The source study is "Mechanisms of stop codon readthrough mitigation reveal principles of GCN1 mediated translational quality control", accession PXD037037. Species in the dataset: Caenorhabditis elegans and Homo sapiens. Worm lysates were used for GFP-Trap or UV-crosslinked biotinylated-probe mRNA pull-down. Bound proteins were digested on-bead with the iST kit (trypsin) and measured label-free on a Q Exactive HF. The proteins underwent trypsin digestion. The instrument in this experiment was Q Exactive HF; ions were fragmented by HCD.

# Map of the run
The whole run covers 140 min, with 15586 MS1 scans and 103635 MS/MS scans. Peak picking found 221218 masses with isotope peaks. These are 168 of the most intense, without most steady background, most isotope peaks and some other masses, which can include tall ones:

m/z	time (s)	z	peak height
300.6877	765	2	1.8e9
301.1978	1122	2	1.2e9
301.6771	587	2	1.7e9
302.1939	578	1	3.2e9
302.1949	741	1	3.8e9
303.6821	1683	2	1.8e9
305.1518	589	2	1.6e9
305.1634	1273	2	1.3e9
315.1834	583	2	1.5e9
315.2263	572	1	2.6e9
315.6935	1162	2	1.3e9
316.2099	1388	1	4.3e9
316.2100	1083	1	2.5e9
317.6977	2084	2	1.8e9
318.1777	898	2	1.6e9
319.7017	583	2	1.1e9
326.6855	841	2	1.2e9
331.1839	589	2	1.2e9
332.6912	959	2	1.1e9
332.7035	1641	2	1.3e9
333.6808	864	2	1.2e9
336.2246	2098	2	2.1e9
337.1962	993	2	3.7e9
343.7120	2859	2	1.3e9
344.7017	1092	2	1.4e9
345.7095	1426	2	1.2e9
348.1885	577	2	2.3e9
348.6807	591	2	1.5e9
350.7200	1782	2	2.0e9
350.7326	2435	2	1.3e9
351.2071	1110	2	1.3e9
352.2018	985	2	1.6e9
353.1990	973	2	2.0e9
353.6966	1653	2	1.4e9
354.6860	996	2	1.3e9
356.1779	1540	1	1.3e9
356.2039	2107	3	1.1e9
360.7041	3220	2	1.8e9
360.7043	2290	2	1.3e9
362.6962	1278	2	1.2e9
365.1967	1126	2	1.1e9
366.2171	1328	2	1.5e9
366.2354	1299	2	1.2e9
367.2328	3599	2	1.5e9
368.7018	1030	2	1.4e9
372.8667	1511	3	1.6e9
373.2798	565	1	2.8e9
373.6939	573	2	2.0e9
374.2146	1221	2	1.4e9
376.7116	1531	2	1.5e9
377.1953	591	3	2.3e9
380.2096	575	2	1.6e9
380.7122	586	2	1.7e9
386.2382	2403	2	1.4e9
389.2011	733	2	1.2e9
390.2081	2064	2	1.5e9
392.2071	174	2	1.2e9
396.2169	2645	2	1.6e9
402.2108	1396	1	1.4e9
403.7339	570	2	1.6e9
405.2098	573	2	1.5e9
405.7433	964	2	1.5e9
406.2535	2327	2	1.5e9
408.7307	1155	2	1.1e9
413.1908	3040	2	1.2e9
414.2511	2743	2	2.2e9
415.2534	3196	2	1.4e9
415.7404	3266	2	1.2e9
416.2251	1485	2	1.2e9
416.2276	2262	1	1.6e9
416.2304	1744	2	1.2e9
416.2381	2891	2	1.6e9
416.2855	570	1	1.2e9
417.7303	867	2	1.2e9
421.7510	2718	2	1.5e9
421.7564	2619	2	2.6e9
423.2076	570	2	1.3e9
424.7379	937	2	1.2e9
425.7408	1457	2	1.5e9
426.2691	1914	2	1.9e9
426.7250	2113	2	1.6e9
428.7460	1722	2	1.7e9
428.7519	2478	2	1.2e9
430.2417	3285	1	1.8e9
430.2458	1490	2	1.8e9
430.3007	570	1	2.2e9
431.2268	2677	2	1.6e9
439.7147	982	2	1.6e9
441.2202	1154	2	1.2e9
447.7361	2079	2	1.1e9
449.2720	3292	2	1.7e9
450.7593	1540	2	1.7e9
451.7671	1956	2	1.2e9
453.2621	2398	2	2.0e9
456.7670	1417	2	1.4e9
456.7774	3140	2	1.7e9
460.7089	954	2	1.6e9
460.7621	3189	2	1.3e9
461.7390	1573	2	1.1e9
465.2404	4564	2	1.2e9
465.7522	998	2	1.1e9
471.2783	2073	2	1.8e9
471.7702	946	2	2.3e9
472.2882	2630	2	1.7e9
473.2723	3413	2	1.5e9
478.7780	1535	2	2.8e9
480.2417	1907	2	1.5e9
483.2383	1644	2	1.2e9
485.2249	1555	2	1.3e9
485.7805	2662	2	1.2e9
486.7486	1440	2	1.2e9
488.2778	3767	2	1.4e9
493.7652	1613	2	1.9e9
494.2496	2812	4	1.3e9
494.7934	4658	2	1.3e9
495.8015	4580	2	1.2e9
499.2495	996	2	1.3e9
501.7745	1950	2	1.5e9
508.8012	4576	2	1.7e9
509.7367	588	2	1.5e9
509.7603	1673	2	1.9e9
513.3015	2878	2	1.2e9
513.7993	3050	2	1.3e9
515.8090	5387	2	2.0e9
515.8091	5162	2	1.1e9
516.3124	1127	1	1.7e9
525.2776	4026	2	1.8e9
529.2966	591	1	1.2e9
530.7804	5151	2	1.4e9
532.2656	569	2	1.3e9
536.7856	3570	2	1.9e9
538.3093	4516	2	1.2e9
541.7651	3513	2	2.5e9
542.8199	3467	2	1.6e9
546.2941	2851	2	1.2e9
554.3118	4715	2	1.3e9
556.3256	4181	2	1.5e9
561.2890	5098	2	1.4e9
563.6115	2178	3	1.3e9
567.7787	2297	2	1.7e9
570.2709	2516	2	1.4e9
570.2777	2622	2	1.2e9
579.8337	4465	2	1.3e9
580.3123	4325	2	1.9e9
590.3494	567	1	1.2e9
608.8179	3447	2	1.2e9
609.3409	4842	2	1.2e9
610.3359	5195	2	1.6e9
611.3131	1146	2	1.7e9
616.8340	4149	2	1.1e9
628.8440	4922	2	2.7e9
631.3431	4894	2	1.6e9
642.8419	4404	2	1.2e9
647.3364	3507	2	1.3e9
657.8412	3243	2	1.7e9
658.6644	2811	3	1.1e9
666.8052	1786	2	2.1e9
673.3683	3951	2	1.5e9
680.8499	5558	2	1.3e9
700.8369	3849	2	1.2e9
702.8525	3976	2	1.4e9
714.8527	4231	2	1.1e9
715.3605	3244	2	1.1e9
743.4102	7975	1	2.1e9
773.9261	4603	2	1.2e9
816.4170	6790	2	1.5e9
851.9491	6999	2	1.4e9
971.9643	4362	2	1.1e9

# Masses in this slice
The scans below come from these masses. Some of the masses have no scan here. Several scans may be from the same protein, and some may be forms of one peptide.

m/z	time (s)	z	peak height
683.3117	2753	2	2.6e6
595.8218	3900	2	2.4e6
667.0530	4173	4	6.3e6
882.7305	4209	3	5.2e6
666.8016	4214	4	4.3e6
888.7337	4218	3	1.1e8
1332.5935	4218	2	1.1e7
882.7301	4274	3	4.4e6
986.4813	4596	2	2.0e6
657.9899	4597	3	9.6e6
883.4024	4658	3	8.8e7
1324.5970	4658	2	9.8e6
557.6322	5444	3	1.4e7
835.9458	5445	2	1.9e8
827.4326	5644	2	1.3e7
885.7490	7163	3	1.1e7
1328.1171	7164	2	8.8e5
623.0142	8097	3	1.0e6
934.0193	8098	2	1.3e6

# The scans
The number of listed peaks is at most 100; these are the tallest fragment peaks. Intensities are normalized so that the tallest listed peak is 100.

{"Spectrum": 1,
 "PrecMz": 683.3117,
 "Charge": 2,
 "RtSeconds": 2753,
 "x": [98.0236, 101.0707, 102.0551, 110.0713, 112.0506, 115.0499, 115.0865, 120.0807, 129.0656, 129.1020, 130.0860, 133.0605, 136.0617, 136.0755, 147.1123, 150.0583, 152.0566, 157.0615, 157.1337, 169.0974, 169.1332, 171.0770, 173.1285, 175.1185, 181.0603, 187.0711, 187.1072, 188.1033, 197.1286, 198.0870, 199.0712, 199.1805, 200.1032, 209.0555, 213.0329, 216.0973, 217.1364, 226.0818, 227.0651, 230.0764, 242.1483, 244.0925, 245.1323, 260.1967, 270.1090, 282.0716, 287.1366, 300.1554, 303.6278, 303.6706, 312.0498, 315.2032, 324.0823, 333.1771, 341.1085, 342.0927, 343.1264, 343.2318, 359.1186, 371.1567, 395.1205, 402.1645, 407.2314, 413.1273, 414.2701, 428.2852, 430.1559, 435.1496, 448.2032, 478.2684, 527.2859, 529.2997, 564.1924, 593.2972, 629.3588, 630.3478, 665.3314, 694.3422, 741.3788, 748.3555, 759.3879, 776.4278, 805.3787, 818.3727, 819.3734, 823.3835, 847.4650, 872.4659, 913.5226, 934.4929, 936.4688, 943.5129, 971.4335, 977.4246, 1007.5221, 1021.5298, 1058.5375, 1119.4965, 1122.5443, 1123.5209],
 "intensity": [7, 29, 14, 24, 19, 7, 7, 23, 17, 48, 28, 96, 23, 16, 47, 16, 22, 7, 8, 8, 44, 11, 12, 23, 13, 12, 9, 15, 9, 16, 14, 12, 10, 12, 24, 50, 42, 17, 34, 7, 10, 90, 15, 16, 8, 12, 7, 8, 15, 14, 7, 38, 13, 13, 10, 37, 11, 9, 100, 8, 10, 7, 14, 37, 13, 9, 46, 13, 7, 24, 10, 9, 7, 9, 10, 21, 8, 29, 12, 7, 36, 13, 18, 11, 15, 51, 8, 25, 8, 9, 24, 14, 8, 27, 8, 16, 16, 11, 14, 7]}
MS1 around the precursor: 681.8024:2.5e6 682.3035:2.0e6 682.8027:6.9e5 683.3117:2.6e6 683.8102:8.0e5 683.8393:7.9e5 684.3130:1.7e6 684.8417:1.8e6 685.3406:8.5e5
First choice: DQDAIETDAM[+15.9949]IK
Posterior probability: 99%
Other contenders: none
Labelled peaks: imm(Q) = 101.0707, imm(E) = 102.0551, y1-H2O = 129.1020, y1-NH3 = 130.0860, y1 = 147.1123, a2 = 216.0973, b2-H2O = 226.0818, b2-NH3 = 227.0651, b2 = 244.0925, y2 = 260.1967, int(DAI) = 300.1554, b3-H2O = 341.1085, b3-NH3 = 342.0927, y3-CH4SO = 343.2318, b3 = 359.1186, a4 = 402.1645, y3 = 407.2314, b4-NH3 = 413.1273, y4-CH4SO = 414.2701, b4 = 430.1559, y4 = 478.2684, y5-CH4SO = 529.2997, y5 = 593.2972, y6-CH4SO = 630.3478, y6 = 694.3422, y7-CH4SO = 759.3879, y7-H2O = 805.3787, y7 = 823.3835, y8-CH4SO = 872.4659, y8 = 936.4688, y9-CH4SO = 943.5129, y10-CH4SO = 1058.5375

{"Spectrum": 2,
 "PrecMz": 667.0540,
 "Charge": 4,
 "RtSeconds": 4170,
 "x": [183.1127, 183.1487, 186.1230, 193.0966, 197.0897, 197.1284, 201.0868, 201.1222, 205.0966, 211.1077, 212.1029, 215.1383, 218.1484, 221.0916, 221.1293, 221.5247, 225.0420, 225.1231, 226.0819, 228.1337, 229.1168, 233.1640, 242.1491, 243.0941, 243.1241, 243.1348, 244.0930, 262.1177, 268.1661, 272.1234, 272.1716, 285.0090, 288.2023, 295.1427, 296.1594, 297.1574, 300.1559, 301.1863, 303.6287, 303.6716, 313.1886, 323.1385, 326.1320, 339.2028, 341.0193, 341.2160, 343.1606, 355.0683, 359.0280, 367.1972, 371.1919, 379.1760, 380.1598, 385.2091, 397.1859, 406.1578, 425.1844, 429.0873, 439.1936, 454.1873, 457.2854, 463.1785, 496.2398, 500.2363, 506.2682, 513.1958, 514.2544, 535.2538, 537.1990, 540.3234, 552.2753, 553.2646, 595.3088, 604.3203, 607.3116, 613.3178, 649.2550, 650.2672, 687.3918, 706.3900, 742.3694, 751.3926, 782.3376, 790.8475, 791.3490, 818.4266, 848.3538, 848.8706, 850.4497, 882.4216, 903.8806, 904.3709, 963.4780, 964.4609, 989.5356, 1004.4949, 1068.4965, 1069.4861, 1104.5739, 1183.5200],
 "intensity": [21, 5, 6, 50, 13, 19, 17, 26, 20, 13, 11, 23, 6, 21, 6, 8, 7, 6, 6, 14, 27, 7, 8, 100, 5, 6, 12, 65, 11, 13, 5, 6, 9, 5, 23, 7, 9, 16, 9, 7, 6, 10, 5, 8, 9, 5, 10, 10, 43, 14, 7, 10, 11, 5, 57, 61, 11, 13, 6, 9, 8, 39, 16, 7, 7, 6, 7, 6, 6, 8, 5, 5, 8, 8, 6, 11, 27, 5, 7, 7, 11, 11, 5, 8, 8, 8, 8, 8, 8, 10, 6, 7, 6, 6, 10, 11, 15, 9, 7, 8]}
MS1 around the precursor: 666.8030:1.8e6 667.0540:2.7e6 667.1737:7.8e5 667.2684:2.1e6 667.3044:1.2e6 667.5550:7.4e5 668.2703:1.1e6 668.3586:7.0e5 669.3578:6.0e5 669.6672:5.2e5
First choice: ELAAEVEVQDGPNEDGEMFM[+15.9949]RPGK picked at isotope +1
Posterior probability: 95%
Other contenders: none
Labelled peaks: y2-H2O = 186.1230, a2 = 215.1383, b2-H2O = 225.1231, b2 = 243.1348, b3-H2O = 296.1594, y3 = 301.1863, b4-H2O = 367.1972, b4 = 385.2091, y4 = 457.2854, b5-H2O = 496.2398, b5 = 514.2544, y5-CH4SO = 540.3234, b6-H2O = 595.3088, y5 = 604.3203, b6 = 613.3178, y6-CH4SO = 687.3918, b7 = 742.3694, y6 = 751.3926, y14-NH3 2+ = 782.3376, y14 2+ = 790.8475, y14 2+ isotope = 791.3490, y15 2+ = 848.3538, y7 = 882.4216, y16-NH3 2+ = 903.8806, y9-CH4SO = 1004.4949, y9 = 1068.4965, y10 = 1183.5200

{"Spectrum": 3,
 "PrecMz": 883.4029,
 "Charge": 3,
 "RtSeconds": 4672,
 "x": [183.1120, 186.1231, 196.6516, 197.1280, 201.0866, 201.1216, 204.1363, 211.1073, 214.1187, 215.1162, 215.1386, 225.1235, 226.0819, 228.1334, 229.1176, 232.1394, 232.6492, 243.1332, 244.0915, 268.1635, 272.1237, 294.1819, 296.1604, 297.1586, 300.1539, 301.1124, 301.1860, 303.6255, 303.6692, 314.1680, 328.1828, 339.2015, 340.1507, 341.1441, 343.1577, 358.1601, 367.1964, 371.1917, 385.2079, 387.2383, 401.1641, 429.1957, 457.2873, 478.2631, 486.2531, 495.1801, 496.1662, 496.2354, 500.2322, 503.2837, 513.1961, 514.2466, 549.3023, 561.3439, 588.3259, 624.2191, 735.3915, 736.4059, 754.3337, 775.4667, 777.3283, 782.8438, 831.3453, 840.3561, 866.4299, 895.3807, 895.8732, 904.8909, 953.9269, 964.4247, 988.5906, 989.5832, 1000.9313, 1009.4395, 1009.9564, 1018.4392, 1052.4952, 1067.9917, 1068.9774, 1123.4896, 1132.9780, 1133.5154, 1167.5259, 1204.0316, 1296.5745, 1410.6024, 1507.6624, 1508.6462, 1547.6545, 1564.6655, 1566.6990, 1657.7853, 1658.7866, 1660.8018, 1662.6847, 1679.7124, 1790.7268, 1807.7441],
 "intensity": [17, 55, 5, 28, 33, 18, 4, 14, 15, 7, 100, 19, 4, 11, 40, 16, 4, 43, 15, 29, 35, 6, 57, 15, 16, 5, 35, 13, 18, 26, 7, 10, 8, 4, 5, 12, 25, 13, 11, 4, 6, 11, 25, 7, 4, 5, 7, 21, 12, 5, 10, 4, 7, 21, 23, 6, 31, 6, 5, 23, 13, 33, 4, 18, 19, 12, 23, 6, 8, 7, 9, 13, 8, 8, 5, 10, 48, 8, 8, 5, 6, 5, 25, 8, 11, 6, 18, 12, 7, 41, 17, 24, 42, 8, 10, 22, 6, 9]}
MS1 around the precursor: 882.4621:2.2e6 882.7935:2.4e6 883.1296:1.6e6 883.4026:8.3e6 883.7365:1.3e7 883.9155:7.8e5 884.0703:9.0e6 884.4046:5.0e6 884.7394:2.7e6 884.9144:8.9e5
First choice: ELAAEVEVQDGPNEDGEMFMRPGK
Posterior probability: 99%
Other contenders: none
Labelled peaks: y2-H2O = 186.1231, int(AE) = 201.0866, int(EV-CO) = 201.1216, y2 = 204.1363, int(EV-H2O) = 211.1073, a2 = 215.1386, b2-H2O = 225.1235, int(VQ) = 228.1334, int(EV) = 229.1176, b2 = 243.1332, int(QD) = 244.0915, int(AAE) = 272.1237, b3-H2O = 296.1604, int(AEV) = 300.1539, int(QDG) = 301.1124, y3 = 301.1860, b3 = 314.1680, int(VEV) = 328.1828, int(EVE-H2O) = 340.1507, int(PNE) = 341.1441, int(VQD) = 343.1577, int(EVE) = 358.1601, b4-H2O = 367.1964, int(AAEV) = 371.1917, b4 = 385.2079, int(AEVE) = 429.1957, y4 = 457.2873, a5 = 486.2531, b5-H2O = 496.2354, b5 = 514.2466, y5 = 588.3259, y6 = 735.3915, y13 2+ = 754.3337, y14 2+ = 782.8438, y15-H2O 2+ = 831.3453, y15 2+ = 840.3561, y7 = 866.4299, y16-H2O 2+ = 895.3807, y16-NH3 2+ = 895.8732, y17 2+ = 953.9269, y18-H2O 2+ = 1009.4395, y18 2+ = 1018.4392, y9 = 1052.4952, y19 2+ = 1067.9917, y20-H2O 2+ = 1123.4896, y10 = 1167.5259, y11 = 1296.5745, y12 = 1410.6024, y13 = 1507.6624, y14-NH3 = 1547.6545, y14 = 1564.6655, y15-NH3 = 1662.6847, y15 = 1679.7124, y16-NH3 = 1790.7268, y16 = 1807.7441

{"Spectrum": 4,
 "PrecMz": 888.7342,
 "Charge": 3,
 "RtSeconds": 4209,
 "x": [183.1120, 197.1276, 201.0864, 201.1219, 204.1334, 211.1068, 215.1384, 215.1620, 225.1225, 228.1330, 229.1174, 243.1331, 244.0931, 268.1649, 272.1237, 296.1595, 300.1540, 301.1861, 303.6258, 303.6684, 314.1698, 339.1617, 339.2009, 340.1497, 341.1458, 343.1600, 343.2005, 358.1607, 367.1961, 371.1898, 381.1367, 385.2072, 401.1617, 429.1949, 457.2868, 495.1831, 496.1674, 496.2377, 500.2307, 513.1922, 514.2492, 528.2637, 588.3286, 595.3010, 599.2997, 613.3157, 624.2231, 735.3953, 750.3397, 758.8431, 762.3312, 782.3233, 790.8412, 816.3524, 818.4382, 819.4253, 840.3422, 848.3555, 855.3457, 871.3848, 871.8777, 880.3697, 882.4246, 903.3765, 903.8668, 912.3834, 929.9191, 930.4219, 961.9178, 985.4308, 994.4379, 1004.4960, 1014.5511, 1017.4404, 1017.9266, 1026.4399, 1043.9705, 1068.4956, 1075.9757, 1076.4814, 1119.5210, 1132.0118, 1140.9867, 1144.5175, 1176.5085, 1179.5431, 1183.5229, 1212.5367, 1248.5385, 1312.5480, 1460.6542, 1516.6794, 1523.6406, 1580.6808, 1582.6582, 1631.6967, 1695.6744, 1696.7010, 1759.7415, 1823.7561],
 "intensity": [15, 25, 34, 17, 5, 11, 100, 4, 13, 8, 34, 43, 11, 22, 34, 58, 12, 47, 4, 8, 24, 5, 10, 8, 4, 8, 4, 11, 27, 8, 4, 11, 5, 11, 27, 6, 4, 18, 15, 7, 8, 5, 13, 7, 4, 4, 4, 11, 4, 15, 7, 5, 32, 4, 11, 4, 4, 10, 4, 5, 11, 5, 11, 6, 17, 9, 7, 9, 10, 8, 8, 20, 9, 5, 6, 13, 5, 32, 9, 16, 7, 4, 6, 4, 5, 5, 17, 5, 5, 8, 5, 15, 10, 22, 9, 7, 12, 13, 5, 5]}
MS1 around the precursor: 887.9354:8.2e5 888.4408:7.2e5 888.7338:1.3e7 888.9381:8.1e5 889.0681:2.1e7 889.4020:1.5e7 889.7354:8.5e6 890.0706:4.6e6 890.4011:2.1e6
Against scan 3, the neutral mass is about 15.99 Da heavier. Shared peaks include that scan's b3, b4, b5, y2, y3, y4, y5 and y6. Moved by the same mass, divided by the ion's charge: that scan's y7 to 882.4246, y9 to 1068.4956, y10 to 1183.5229, y13 2+ to 762.3312, y14 to 1580.6808.
First choice: ELAAEVEVQDGPNEDGEM[+15.9949]FMRPGK
Posterior probability: 99%
Other contenders: none
Labelled peaks: int(AE) = 201.0864, int(EV-CO) = 201.1219, y2 = 204.1334, int(EV-H2O) = 211.1068, a2 = 215.1384, b2-H2O = 225.1225, int(VQ) = 228.1330, int(EV) = 229.1174, b2 = 243.1331, int(QD) = 244.0931, int(AAE) = 272.1237, b3-H2O = 296.1595, int(AEV) = 300.1540, y3 = 301.1861, b3 = 314.1698, int(EVE-H2O) = 340.1497, int(PNE) = 341.1458, int(VQD) = 343.1600, int(EVE) = 358.1607, b4-H2O = 367.1961, int(AAEV) = 371.1898, b4 = 385.2072, int(AEVE) = 429.1949, y4 = 457.2868, b5-H2O = 496.2377, int(PNEDG) = 513.1922, b5 = 514.2492, y5 = 588.3286, b6-H2O = 595.3010, b6 = 613.3157, y6 = 735.3953, y14-CH4SO 2+ = 758.8431, y13 2+ = 762.3312, y14-NH3 2+ = 782.3233, y14 2+ = 790.8412, y15-CH4SO 2+ = 816.3524, y15 2+ = 848.3555, y7 = 882.4246, y16-H2O 2+ = 903.3765, y16-NH3 2+ = 903.8668, y16 2+ = 912.3834, y17-CH4SO 2+ = 929.9191, y17-CH4SO 2+ isotope = 930.4219, y17 2+ = 961.9178, y8-NH3 = 994.4379, y9-CH4SO = 1004.4960, y18-H2O 2+ = 1017.4404, y18-NH3 2+ = 1017.9266, y18 2+ = 1026.4399, y19-CH4SO 2+ = 1043.9705, y9 = 1068.4956, y19 2+ = 1075.9757, y19 2+ isotope = 1076.4814, y10-CH4SO = 1119.5210, y10 = 1183.5229, y14-CH4SO = 1516.6794, y14 = 1580.6808, y15-CH4SO = 1631.6967, y16 = 1823.7561

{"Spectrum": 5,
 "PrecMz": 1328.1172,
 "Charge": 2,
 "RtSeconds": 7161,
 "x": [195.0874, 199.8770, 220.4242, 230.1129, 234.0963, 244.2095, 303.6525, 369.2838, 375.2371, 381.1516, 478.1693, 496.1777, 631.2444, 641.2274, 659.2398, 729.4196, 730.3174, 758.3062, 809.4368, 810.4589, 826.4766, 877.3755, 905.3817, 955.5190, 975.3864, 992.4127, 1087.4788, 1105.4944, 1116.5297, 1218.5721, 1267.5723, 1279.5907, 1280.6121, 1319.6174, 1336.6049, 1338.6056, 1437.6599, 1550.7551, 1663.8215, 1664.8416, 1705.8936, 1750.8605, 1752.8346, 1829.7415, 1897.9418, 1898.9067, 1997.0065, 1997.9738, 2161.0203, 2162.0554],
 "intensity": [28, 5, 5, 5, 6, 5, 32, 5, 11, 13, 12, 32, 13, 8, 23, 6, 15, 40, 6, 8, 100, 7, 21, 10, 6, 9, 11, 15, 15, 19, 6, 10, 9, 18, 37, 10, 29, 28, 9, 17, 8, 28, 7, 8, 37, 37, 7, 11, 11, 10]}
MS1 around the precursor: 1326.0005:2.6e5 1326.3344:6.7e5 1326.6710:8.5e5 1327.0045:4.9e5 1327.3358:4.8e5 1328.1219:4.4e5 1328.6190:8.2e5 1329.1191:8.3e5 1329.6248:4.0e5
First choice: no reliable match

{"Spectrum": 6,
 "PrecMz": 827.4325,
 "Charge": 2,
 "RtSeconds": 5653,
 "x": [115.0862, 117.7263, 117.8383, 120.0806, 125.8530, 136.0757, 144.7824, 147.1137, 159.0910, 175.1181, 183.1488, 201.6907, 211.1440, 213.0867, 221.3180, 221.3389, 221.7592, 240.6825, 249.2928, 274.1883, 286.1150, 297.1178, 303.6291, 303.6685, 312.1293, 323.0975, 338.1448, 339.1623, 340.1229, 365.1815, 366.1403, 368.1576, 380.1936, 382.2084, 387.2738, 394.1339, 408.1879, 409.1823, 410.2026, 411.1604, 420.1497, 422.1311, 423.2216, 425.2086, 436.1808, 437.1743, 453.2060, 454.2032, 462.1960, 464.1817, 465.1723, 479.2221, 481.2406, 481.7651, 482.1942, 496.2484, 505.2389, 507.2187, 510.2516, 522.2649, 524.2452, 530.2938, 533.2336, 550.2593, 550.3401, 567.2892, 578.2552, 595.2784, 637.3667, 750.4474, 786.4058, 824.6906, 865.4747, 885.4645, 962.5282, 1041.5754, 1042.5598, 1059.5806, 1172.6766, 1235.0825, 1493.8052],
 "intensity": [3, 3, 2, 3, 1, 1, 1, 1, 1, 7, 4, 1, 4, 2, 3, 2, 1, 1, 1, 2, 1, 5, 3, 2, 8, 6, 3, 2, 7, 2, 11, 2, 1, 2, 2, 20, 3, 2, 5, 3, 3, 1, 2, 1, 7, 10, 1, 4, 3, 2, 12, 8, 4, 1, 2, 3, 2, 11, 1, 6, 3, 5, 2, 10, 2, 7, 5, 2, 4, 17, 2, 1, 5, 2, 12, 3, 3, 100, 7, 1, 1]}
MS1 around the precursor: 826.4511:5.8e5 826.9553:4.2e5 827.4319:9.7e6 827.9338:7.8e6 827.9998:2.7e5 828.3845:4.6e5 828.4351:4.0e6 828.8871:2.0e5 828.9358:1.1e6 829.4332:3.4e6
First choice: AAN[-17.0265]NGALPPDLSYIVR
Posterior probability: 35%
Other contenders: AANN[-17.0265]GALPPDLSYIVR 35%
Labelled peaks for the leading candidate: a2 = 115.0862, imm(Y) = 136.0757, y1 = 175.1181, int(LP-CO) = 183.1488, int(LP) = 211.1440, int(PD) = 213.0867, y2 = 274.1883, int(AN[-17.0265]NG) = 340.1229, y3 = 387.2738, b5-NH3 = 394.1339, b5 = 411.1604, int(LPPD) = 423.2216, a6 = 454.2032, b6-H2O = 464.1817, b6-NH3 = 465.1723, y8 2+ = 481.7651, b6 = 482.1942, int(PPDLS) = 510.2516, y9 2+ = 530.2938, y4 = 550.3401, a7 = 567.2892, b7-NH3 = 578.2552, b7 = 595.2784, y5 = 637.3667, y6 = 750.4474, y7 = 865.4747, y8 = 962.5282, y9-H2O = 1041.5754, y9-NH3 = 1042.5598, y9 = 1059.5806, y10 = 1172.6766

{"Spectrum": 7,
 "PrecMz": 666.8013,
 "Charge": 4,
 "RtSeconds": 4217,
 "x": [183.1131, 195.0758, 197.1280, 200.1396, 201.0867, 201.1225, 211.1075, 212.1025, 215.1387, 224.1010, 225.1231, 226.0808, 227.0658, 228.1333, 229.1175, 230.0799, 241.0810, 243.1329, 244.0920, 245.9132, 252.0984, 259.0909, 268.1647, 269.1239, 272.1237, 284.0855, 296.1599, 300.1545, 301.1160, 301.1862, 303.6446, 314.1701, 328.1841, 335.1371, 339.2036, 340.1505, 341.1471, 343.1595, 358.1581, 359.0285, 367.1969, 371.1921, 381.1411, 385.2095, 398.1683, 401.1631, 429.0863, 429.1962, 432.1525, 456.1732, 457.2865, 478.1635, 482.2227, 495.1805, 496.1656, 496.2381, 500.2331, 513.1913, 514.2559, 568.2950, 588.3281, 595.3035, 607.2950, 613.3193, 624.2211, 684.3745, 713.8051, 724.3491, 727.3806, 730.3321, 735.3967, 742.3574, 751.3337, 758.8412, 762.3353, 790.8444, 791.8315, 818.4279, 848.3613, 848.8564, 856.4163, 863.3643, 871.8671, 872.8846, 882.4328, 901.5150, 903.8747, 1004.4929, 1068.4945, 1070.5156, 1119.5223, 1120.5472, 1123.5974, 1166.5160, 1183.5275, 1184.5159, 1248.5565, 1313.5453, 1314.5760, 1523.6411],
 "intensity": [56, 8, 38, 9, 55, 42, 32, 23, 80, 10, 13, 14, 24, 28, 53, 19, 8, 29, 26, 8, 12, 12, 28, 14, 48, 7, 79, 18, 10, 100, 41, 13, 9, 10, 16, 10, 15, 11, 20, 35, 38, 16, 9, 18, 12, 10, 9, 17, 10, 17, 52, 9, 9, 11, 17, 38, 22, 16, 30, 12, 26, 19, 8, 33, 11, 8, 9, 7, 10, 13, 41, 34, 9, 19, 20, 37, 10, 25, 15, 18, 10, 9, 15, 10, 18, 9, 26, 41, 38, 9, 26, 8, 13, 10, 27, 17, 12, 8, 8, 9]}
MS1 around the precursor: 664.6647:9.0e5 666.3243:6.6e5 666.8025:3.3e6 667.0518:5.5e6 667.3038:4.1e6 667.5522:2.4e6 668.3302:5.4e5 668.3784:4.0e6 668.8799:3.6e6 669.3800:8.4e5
Same neutral mass as scan 4, at another charge and at about the same time. The peaks in common include scan 4's y5, y6, y7, y9, y10, y13 2+, y14 2+ and y15 2+.
First choice: ELAAEVEVQDGPNEDGEM[+15.9949]FMRPGK
Posterior probability: 99%
Other contenders: none
Labelled peaks: a2 = 215.1387, b2-H2O = 225.1231, b2 = 243.1329, int(GPN) = 269.1239, int(AAE) = 272.1237, b3-H2O = 296.1599, int(AEV) = 300.1545, int(QDG) = 301.1160, y3 = 301.1862, b3 = 314.1701, int(VEV) = 328.1841, int(EVE-H2O) = 340.1505, int(PNE) = 341.1471, int(VQD) = 343.1595, int(EVE) = 358.1581, b4-H2O = 367.1969, int(AAEV) = 371.1921, b4 = 385.2095, int(QDGP) = 398.1683, int(AEVE) = 429.1962, int(PNED) = 456.1732, y4 = 457.2865, b5-H2O = 496.2381, int(PNEDG) = 513.1913, b5 = 514.2559, y5 = 588.3281, b6-H2O = 595.3035, b6 = 613.3193, y12 2+ = 713.8051, b7-H2O = 724.3491, y13-CH4SO 2+ = 730.3321, y6 = 735.3967, b7 = 742.3574, y14-CH4SO 2+ = 758.8412, y13 2+ = 762.3353, y14 2+ = 790.8444, y7-CH4SO = 818.4279, y15 2+ = 848.3613, y15 2+ isotope = 848.8564, y7 = 882.4328, y16-NH3 2+ = 903.8747, y9-CH4SO = 1004.4929, y9 = 1068.4945, y10-CH4SO = 1119.5223, y10 = 1183.5275, y13 = 1523.6411

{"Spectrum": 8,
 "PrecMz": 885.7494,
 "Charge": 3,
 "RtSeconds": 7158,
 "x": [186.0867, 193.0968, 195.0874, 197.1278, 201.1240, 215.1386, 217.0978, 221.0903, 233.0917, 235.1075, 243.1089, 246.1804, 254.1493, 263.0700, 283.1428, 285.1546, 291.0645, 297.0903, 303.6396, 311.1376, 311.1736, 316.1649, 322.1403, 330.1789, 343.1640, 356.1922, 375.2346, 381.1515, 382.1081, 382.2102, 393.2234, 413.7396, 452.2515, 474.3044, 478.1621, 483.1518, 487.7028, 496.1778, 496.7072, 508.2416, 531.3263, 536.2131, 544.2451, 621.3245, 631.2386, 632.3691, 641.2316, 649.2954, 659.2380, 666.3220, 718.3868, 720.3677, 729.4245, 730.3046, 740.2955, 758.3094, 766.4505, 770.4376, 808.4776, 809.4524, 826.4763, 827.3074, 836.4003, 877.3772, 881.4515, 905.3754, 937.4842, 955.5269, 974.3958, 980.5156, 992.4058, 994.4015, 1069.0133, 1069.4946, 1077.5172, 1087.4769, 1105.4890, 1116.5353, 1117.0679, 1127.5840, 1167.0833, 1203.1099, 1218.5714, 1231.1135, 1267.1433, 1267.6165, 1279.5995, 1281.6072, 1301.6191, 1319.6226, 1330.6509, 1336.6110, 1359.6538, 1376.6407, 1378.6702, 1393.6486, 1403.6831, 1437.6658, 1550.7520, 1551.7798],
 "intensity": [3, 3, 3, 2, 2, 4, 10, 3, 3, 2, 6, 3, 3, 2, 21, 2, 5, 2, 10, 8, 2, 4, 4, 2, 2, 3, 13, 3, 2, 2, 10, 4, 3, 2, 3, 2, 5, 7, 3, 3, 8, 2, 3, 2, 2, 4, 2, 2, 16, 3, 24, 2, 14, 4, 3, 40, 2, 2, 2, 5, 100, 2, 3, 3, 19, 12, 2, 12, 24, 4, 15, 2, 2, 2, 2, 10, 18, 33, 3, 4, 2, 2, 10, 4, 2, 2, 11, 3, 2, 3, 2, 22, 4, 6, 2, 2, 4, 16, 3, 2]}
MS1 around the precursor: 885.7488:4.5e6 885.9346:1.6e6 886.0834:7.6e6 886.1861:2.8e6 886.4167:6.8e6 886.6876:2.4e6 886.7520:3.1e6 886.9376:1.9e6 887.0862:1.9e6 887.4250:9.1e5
First choice: no confident match

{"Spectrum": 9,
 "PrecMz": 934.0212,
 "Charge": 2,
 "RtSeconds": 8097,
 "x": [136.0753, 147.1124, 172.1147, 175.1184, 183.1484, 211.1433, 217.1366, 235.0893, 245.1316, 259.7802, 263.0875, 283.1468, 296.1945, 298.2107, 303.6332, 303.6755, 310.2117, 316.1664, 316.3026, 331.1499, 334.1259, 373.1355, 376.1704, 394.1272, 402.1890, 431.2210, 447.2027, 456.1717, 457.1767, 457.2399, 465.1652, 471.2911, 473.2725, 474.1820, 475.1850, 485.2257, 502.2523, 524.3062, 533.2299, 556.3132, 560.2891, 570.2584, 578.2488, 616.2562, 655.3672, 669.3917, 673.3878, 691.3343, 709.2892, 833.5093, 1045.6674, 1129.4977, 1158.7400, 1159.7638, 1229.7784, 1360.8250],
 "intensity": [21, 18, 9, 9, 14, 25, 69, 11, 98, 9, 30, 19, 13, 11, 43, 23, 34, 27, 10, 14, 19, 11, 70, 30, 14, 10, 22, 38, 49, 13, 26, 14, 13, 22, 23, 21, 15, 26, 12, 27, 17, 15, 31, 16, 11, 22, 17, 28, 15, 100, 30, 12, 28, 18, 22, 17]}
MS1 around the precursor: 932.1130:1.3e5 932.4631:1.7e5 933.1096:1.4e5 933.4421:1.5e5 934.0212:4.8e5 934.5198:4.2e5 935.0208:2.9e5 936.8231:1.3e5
First choice: MLMMMALLVPLVYTIK
Posterior probability: 99%
Other contenders: none
Labelled peaks: imm(Y) = 136.0753, y1 = 147.1124, a2 = 217.1366, b2 = 245.1316, int(ALL) = 298.2107, int(LVP) = 310.2117, int(MAL) = 316.1664, int(MMA) = 334.1259, b3 = 376.1704, int(MMM) = 394.1272, int(MMMA) = 465.1652, int(PLVY) = 473.2725, y4 = 524.3062, b6 = 709.2892, y7 = 833.5093, y9 = 1045.6674, y10 = 1158.7400, y11 = 1229.7784, y12 = 1360.8250

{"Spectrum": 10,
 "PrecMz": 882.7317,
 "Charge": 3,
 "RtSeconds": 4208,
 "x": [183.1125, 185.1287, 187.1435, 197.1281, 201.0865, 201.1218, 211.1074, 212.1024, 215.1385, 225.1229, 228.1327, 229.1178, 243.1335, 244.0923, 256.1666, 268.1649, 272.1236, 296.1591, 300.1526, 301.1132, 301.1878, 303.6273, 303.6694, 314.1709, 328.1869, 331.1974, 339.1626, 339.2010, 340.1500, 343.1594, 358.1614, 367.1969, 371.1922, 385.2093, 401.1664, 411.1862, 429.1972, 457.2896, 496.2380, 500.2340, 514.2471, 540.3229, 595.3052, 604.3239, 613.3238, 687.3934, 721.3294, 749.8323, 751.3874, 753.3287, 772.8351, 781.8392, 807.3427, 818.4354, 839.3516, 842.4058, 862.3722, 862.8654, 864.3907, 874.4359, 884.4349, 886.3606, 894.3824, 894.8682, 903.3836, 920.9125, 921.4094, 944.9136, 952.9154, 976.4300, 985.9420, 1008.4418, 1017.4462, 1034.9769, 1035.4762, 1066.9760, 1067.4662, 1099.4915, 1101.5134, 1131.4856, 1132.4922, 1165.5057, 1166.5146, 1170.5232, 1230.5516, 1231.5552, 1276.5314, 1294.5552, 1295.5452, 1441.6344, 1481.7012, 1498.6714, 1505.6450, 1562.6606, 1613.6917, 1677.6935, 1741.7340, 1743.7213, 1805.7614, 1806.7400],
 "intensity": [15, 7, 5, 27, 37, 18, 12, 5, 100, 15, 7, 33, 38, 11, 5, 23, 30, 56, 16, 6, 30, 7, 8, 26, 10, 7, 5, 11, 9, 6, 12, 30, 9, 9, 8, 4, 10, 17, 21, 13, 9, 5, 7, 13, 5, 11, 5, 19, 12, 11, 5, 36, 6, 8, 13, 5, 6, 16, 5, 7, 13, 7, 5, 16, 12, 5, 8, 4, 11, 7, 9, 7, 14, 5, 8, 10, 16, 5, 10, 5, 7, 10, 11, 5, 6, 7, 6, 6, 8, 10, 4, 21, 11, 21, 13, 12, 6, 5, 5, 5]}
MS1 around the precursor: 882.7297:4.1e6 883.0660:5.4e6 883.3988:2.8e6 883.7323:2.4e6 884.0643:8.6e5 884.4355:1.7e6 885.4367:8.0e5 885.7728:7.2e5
Relative to scan 7, the neutral mass is about 18.00 Da lighter. Shared peaks include scan 7's b2, b3, b4, b5, b6, y3 and y4. Shifted by that mass, divided by the ion's charge: scan 7's y10 to 1165.5057, y13 to 1505.6450, y13 2+ to 753.3287, y14 2+ to 781.8392, y15 2+ to 839.3516.
First choice: ELAAEVEVQDGPNED[-18.0106]GEMFM[+15.9949]RPGK
Posterior probability: 65%
Other contenders: ELAAEVEVQDGPNEDGE[-18.0106]MFM[+15.9949]RPGK 15%
Labelled peaks for the leading candidate: int(LA) = 185.1287, int(AE) = 201.0865, int(EV-CO) = 201.1218, int(EV-H2O) = 211.1074, int(PN) = 212.1024, a2 = 215.1385, b2-H2O = 225.1229, int(VQ) = 228.1327, int(EV) = 229.1178, b2 = 243.1335, int(QD) = 244.0923, int(LAA) = 256.1666, int(AAE) = 272.1236, b3-H2O = 296.1591, int(AEV) = 300.1526, int(QDG) = 301.1132, y3 = 301.1878, b3 = 314.1709, int(VEV) = 328.1869, int(EVE-H2O) = 340.1500, int(VQD) = 343.1594, int(EVE) = 358.1614, b4-H2O = 367.1969, int(AAEV) = 371.1922, b4 = 385.2093, int(AEVE) = 429.1972, y4 = 457.2896, b5-H2O = 496.2380, b5 = 514.2471, y5-CH4SO = 540.3229, b6-H2O = 595.3052, y5 = 604.3239, b6 = 613.3238, y6-CH4SO = 687.3934, y13-CH4SO 2+ = 721.3294, y6 = 751.3874, y13 2+ = 753.3287, y14-H2O 2+ = 772.8351, y14 2+ = 781.8392, y7-CH4SO = 818.4354, y15 2+ = 839.3516, y16-H2O 2+ = 894.3824, y16-NH3 2+ = 894.8682, y16 2+ = 903.3836, y17-CH4SO 2+ = 920.9125, y17-CH4SO 2+ isotope = 921.4094, y17 2+ = 952.9154, y18-H2O 2+ = 1008.4418, y18 2+ = 1017.4462, y19-CH4SO 2+ = 1034.9769, y19-CH4SO 2+ isotope = 1035.4762, y19 2+ = 1066.9760, y20-CH4SO 2+ = 1099.4915, y10-CH4SO = 1101.5134, y20 2+ = 1131.4856, y10 = 1165.5057, y10 isotope = 1166.5146, y11-CH4SO = 1230.5516, y11-CH4SO isotope = 1231.5552, y11-H2O = 1276.5314, y11 = 1294.5552, b14 = 1481.7012, y14-CH4SO = 1498.6714, y13 = 1505.6450, y14 = 1562.6606, y15-CH4SO = 1613.6917, y15 = 1677.6935, y16 = 1805.7614

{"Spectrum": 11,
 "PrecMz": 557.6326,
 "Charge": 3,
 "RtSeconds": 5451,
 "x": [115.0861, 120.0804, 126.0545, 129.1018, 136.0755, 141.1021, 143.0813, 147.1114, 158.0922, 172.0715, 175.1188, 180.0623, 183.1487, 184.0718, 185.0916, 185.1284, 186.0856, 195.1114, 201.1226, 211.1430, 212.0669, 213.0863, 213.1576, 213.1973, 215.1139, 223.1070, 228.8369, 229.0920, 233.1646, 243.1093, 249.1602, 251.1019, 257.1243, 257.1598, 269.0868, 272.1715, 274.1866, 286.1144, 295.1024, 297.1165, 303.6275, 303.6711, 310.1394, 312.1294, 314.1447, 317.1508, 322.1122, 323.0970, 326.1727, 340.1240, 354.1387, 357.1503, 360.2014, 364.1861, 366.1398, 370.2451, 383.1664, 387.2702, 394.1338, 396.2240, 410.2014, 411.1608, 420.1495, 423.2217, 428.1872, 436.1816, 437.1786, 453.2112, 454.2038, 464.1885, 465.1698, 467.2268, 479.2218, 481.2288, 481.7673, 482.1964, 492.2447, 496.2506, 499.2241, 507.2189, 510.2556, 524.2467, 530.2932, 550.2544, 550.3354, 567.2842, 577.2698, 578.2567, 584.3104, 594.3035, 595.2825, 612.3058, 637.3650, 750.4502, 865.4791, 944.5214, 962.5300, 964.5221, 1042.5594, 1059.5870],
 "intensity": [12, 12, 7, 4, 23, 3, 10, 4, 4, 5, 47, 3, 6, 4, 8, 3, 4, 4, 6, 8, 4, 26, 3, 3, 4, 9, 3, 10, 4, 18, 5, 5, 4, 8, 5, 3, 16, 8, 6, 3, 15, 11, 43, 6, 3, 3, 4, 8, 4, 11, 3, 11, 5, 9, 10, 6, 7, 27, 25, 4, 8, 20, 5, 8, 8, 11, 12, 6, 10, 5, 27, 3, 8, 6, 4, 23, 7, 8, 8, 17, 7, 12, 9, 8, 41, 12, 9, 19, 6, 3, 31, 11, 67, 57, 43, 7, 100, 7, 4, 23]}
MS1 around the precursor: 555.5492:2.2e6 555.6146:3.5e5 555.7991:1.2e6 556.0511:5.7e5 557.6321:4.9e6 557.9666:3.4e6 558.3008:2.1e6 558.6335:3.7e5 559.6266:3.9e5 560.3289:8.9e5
First choice: AANNGALPPDLSYIVR
Posterior probability: 99%
Other contenders: none
Labelled peaks: a2 = 115.0861, imm(Y) = 136.0755, b2 = 143.0813, y1-NH3 = 158.0922, int(NG) = 172.0715, y1 = 175.1188, int(LP-CO) = 183.1487, int(PD-CO) = 185.0916, int(AL) = 185.1284, int(AN) = 186.0856, int(PP) = 195.1114, int(LS) = 201.1226, int(LP) = 211.1430, int(PD) = 213.0863, int(IV) = 213.1576, int(SY-CO) = 223.1070, int(NN) = 229.0920, int(NGA) = 243.1093, int(SY) = 251.1019, b3 = 257.1243, y2-NH3 = 257.1598, y2 = 274.1866, int(NNG) = 286.1144, int(PPD) = 310.1394, int(PDL) = 326.1727, b4-NH3 = 354.1387, int(ANNG) = 357.1503, int(LSY) = 364.1861, y3-NH3 = 370.2451, y3 = 387.2702, b5-NH3 = 411.1608, int(LPPD) = 423.2217, b5 = 428.1872, y8 2+ = 481.7673, b6-NH3 = 482.1964, b6 = 499.2241, int(PPDLS) = 510.2556, y9 2+ = 530.2932, y4 = 550.3354, a7 = 584.3104, b7-H2O = 594.3035, b7-NH3 = 595.2825, b7 = 612.3058, y5 = 637.3650, y6 = 750.4502, y7 = 865.4791, y8-H2O = 944.5214, y8 = 962.5300, y9-NH3 = 1042.5594, y9 = 1059.5870

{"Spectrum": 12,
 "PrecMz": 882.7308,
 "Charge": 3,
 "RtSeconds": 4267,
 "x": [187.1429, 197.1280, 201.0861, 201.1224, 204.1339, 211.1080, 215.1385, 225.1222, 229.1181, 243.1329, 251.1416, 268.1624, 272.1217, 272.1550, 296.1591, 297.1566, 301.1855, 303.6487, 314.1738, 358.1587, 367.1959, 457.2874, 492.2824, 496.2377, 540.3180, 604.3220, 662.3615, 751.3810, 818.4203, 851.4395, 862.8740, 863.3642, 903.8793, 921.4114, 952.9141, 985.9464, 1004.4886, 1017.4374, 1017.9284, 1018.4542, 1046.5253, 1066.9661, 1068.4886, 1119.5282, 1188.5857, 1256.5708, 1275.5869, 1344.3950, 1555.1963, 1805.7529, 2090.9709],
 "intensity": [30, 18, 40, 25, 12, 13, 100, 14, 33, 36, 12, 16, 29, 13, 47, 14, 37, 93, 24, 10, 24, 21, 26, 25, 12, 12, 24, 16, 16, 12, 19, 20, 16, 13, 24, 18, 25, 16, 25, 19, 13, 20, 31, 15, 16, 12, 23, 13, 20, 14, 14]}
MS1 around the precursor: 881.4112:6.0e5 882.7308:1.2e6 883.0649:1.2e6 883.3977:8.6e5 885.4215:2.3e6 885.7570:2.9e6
First choice: ELAAEVEVQDGPNED[-18.0106]GEMFM[+15.9949]RPGK
Posterior probability: 40%
Other contenders: ELAAEVEVQD[-18.0106]GPNEDGEMFM[+15.9949]RPGK 40%; ELAAEVEVQDGPNE[-18.0106]DGEMFM[+15.9949]RPGK 5%
Labelled peaks for the leading candidate: y2 = 204.1339, a2 = 215.1385, b2-H2O = 225.1222, b2 = 243.1329, int(AAE) = 272.1217, b3-H2O = 296.1591, y3 = 301.1855, b3 = 314.1738, int(EVE) = 358.1587, b4-H2O = 367.1959, y4 = 457.2874, b5-H2O = 496.2377, y5 = 604.3220, y6 = 751.3810, y17 2+ = 952.9141, y9-CH4SO = 1004.4886, y18 2+ = 1017.4374, y19 2+ = 1066.9661, y9 = 1068.4886, y16 = 1805.7529

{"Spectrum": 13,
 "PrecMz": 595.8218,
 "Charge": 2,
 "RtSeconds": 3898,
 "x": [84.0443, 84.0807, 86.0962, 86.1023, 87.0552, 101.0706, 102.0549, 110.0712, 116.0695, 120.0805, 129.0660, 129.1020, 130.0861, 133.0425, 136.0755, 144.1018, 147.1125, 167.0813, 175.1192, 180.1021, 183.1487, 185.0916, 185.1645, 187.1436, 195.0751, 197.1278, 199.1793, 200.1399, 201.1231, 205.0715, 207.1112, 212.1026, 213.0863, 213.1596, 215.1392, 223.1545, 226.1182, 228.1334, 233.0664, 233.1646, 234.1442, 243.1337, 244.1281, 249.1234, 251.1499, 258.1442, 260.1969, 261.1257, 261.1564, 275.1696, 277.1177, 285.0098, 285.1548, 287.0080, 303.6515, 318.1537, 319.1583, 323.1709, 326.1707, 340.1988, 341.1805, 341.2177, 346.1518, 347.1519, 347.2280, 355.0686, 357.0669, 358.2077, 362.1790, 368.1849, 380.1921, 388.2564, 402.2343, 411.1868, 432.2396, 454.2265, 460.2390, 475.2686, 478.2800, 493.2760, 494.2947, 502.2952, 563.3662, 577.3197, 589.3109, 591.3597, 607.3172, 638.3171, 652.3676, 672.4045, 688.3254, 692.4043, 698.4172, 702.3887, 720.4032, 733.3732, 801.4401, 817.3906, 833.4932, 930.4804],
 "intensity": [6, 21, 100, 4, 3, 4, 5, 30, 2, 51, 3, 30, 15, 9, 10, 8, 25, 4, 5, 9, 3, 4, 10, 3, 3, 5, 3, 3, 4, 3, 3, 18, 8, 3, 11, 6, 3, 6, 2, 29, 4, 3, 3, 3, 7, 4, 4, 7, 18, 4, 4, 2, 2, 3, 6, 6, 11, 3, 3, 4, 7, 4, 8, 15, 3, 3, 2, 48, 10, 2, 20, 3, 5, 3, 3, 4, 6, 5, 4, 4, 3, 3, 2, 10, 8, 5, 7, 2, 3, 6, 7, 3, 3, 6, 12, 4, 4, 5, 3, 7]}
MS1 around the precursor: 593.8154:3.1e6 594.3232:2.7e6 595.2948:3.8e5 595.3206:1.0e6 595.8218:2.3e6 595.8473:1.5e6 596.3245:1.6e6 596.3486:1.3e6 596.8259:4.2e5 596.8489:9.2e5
First choice: LFEEGLNIQK
Posterior probability: 99%
Other contenders: none
Labelled peaks: imm(E-H2O) = 84.0443, imm(K-NH3) = 84.0807, imm(L/I) = 86.0962, imm(N) = 87.0552, imm(Q) = 101.0706, imm(E) = 102.0549, imm(F) = 120.0805, y1-H2O = 129.1020, y1-NH3 = 130.0861, y1 = 147.1125, a2 = 233.1646, y2-NH3 = 258.1442, b2 = 261.1564, y2 = 275.1696, int(GLN) = 285.1548, int(LNI) = 341.2177, y3 = 388.2564, y4 = 502.2952, y6 = 672.4045, y7 = 801.4401, y8 = 930.4804
Another precursor seems to contribute: ELHINLIPNK (2+, m/z 595.85): b2 = 243.1337, y3 = 358.2077, b3 = 380.1921, b4 = 493.2760, b5 = 607.3172, y6 = 698.4172, b6 = 720.4032

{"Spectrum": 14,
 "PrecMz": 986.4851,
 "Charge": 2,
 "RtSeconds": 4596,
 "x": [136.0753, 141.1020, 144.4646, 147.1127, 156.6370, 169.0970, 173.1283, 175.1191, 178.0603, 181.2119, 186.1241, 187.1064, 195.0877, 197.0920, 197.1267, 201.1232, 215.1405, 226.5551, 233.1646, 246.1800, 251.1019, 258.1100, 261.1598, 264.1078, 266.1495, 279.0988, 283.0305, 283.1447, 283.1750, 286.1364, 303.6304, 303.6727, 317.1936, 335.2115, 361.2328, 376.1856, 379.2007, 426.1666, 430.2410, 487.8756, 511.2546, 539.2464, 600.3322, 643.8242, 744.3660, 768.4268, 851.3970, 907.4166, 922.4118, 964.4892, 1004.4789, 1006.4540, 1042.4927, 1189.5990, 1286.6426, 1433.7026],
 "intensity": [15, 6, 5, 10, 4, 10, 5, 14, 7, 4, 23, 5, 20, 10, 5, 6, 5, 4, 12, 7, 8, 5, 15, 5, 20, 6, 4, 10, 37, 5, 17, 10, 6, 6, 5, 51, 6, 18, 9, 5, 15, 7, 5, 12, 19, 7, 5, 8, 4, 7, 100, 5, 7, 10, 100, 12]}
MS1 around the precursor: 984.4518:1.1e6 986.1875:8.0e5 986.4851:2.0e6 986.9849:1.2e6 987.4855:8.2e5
First choice: LFDYFPK[+57.0215]PYPNSEAAR
Posterior probability: 90%
Other contenders: none
Labelled peaks: imm(Y) = 136.0753, y1 = 175.1191, a2 = 233.1646, int(DY-CO) = 251.1019, b2 = 261.1598, int(DY) = 279.0988, int(PK[+57.0215]) = 283.1750, y3 = 317.1936, b3 = 376.1856, int(FDY) = 426.1666, int(FPK[+57.0215]) = 430.2410, a4 = 511.2546, b4 = 539.2464, y11 2+ = 643.8242, y7 = 744.3660, y8 = 907.4166, y9 = 1004.4789, y10 = 1189.5990, y11 = 1286.6426, y12 = 1433.7026

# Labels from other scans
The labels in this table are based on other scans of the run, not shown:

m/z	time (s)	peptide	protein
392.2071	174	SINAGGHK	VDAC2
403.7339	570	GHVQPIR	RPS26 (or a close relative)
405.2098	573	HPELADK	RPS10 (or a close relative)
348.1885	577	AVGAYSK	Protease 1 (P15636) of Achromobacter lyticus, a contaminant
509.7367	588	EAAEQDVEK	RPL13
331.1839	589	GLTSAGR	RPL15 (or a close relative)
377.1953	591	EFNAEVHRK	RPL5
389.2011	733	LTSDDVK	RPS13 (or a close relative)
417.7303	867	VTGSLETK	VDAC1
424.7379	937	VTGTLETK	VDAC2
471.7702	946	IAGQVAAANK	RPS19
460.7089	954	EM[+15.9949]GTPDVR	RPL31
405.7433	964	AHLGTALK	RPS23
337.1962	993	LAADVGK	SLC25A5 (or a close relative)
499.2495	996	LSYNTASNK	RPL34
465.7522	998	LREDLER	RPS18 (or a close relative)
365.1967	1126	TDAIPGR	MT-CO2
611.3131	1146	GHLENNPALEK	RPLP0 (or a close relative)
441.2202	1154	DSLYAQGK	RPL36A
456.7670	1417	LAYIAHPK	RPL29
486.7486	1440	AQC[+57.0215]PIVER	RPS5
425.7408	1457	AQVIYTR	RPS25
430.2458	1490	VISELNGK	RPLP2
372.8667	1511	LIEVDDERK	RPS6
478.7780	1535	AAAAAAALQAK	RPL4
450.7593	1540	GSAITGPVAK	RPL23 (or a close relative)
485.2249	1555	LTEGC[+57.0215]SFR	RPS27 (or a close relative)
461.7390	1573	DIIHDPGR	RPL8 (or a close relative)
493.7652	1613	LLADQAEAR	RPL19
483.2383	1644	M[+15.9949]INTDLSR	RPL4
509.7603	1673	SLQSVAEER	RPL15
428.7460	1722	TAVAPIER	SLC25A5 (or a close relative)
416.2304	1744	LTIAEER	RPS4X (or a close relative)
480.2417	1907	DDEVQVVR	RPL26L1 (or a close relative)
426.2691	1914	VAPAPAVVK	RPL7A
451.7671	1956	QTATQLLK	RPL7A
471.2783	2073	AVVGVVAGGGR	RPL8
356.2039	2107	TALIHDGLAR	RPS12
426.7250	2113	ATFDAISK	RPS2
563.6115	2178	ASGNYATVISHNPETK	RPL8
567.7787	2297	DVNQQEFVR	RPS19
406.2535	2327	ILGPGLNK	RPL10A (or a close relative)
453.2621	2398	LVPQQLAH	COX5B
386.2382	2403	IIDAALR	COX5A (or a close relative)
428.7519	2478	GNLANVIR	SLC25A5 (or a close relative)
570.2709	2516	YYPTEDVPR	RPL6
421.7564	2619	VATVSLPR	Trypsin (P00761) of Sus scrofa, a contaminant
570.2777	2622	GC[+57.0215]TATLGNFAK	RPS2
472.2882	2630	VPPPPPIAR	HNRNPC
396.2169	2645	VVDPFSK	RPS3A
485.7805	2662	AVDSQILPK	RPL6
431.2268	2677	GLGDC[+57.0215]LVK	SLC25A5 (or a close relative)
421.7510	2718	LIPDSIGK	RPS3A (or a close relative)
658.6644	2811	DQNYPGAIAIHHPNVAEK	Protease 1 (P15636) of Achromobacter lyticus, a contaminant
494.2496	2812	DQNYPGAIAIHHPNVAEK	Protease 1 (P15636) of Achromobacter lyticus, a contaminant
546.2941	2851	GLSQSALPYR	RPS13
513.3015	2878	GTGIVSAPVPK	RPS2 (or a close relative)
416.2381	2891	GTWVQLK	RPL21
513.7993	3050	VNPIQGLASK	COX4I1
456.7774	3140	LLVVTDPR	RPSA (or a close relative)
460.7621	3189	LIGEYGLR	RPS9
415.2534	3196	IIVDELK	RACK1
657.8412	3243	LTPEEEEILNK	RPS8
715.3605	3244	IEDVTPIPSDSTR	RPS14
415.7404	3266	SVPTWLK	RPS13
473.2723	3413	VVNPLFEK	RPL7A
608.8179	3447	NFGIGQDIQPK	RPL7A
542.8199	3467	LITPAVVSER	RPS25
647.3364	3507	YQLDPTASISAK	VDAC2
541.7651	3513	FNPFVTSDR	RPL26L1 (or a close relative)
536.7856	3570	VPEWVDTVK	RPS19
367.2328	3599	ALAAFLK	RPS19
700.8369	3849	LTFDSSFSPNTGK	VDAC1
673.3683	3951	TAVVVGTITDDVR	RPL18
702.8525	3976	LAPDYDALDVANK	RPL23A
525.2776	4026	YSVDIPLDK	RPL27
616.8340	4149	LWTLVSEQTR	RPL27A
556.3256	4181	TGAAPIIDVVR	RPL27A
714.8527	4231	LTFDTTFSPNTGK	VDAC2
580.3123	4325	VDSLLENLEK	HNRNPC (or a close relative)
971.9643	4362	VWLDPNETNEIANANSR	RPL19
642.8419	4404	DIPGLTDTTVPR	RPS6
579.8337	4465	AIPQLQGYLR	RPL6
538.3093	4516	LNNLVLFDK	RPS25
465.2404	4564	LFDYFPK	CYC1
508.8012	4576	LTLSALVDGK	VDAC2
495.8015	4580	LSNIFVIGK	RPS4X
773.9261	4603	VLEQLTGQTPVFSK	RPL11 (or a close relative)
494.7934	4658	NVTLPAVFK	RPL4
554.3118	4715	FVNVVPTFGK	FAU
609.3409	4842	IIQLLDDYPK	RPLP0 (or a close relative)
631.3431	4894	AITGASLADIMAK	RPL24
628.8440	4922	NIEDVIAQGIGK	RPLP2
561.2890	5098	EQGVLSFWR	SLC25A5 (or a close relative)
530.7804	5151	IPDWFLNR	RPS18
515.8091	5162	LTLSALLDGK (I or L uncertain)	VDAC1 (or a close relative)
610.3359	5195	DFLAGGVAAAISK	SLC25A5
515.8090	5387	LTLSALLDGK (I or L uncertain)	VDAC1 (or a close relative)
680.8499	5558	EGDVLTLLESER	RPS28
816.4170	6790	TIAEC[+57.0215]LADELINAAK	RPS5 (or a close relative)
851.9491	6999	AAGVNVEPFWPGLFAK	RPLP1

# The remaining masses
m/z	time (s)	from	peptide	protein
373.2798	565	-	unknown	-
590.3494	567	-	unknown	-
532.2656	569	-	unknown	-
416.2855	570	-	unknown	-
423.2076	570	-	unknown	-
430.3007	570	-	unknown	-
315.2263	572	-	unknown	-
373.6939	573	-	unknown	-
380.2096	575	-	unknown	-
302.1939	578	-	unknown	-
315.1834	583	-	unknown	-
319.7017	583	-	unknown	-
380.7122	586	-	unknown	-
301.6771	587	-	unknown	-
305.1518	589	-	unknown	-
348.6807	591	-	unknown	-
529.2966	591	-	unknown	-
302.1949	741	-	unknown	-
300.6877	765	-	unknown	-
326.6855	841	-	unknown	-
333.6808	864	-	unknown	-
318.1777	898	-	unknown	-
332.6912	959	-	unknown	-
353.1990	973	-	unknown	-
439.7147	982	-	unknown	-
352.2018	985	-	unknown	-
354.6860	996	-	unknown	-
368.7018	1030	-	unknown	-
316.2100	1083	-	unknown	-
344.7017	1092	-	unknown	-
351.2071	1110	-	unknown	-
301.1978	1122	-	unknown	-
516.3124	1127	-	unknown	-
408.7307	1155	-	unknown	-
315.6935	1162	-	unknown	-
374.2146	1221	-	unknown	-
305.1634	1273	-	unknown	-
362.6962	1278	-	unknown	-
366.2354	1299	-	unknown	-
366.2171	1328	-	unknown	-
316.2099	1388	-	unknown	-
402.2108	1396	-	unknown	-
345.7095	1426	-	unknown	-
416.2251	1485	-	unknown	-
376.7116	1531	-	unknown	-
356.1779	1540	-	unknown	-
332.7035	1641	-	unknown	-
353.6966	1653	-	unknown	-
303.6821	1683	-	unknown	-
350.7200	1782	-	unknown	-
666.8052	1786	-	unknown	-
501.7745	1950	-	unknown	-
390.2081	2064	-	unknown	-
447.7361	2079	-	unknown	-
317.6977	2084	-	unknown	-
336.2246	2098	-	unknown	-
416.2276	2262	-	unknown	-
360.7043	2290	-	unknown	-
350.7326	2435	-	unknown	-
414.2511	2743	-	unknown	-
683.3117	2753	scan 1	DQDAIETDAM[+15.9949]IK	RFC1
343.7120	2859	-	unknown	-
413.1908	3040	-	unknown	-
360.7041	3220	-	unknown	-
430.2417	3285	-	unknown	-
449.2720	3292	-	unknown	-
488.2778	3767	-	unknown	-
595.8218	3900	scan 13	LFEEGLNIQK	CEP95
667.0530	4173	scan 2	ELAAEVEVQDGPNEDGEMFM[+15.9949]RPGK picked at isotope +1	CYC1
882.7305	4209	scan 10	ELAAEVEVQDGPNED[-18.0106]GEMFM[+15.9949]RPGK (uncertain)	CYC1, if the peptide is right
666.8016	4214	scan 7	ELAAEVEVQDGPNEDGEM[+15.9949]FMRPGK	CYC1
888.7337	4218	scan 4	ELAAEVEVQDGPNEDGEM[+15.9949]FMRPGK	CYC1
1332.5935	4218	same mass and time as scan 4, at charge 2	ELAAEVEVQDGPNEDGEM[+15.9949]FMRPGK	CYC1
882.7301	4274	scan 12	ELAAEVEVQDGPNED[-18.0106]GEMFM[+15.9949]RPGK (site uncertain)	CYC1
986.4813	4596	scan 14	LFDYFPK[+57.0215]PYPNSEAAR	CYC1
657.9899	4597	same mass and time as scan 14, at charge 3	LFDYFPK[+57.0215]PYPNSEAAR	CYC1
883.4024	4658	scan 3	ELAAEVEVQDGPNEDGEMFMRPGK	CYC1
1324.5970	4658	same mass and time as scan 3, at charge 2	ELAAEVEVQDGPNEDGEMFMRPGK	CYC1
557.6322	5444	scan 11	AANNGALPPDLSYIVR	CYC1
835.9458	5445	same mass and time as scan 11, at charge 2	AANNGALPPDLSYIVR	CYC1
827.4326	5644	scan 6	AAN[-17.0265]NGALPPDLSYIVR (only a guess)	CYC1, if the peptide is right
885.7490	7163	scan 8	unknown	-
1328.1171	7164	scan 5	unknown	-
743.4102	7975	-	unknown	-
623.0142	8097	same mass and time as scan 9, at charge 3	MLMMMALLVPLVYTIK	CYC1
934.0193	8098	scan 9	MLMMMALLVPLVYTIK	CYC1

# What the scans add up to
- Scans 2, 3, 4, 7, 9, 11, 12 and 14: 4 peptides of Cytochrome c1, heme protein, mitochondrial (CYC1, P08574, Homo sapiens). These scans cover residues 147-202 and 292-307 of its 325 residues. Scans 6 and 10 may belong here too.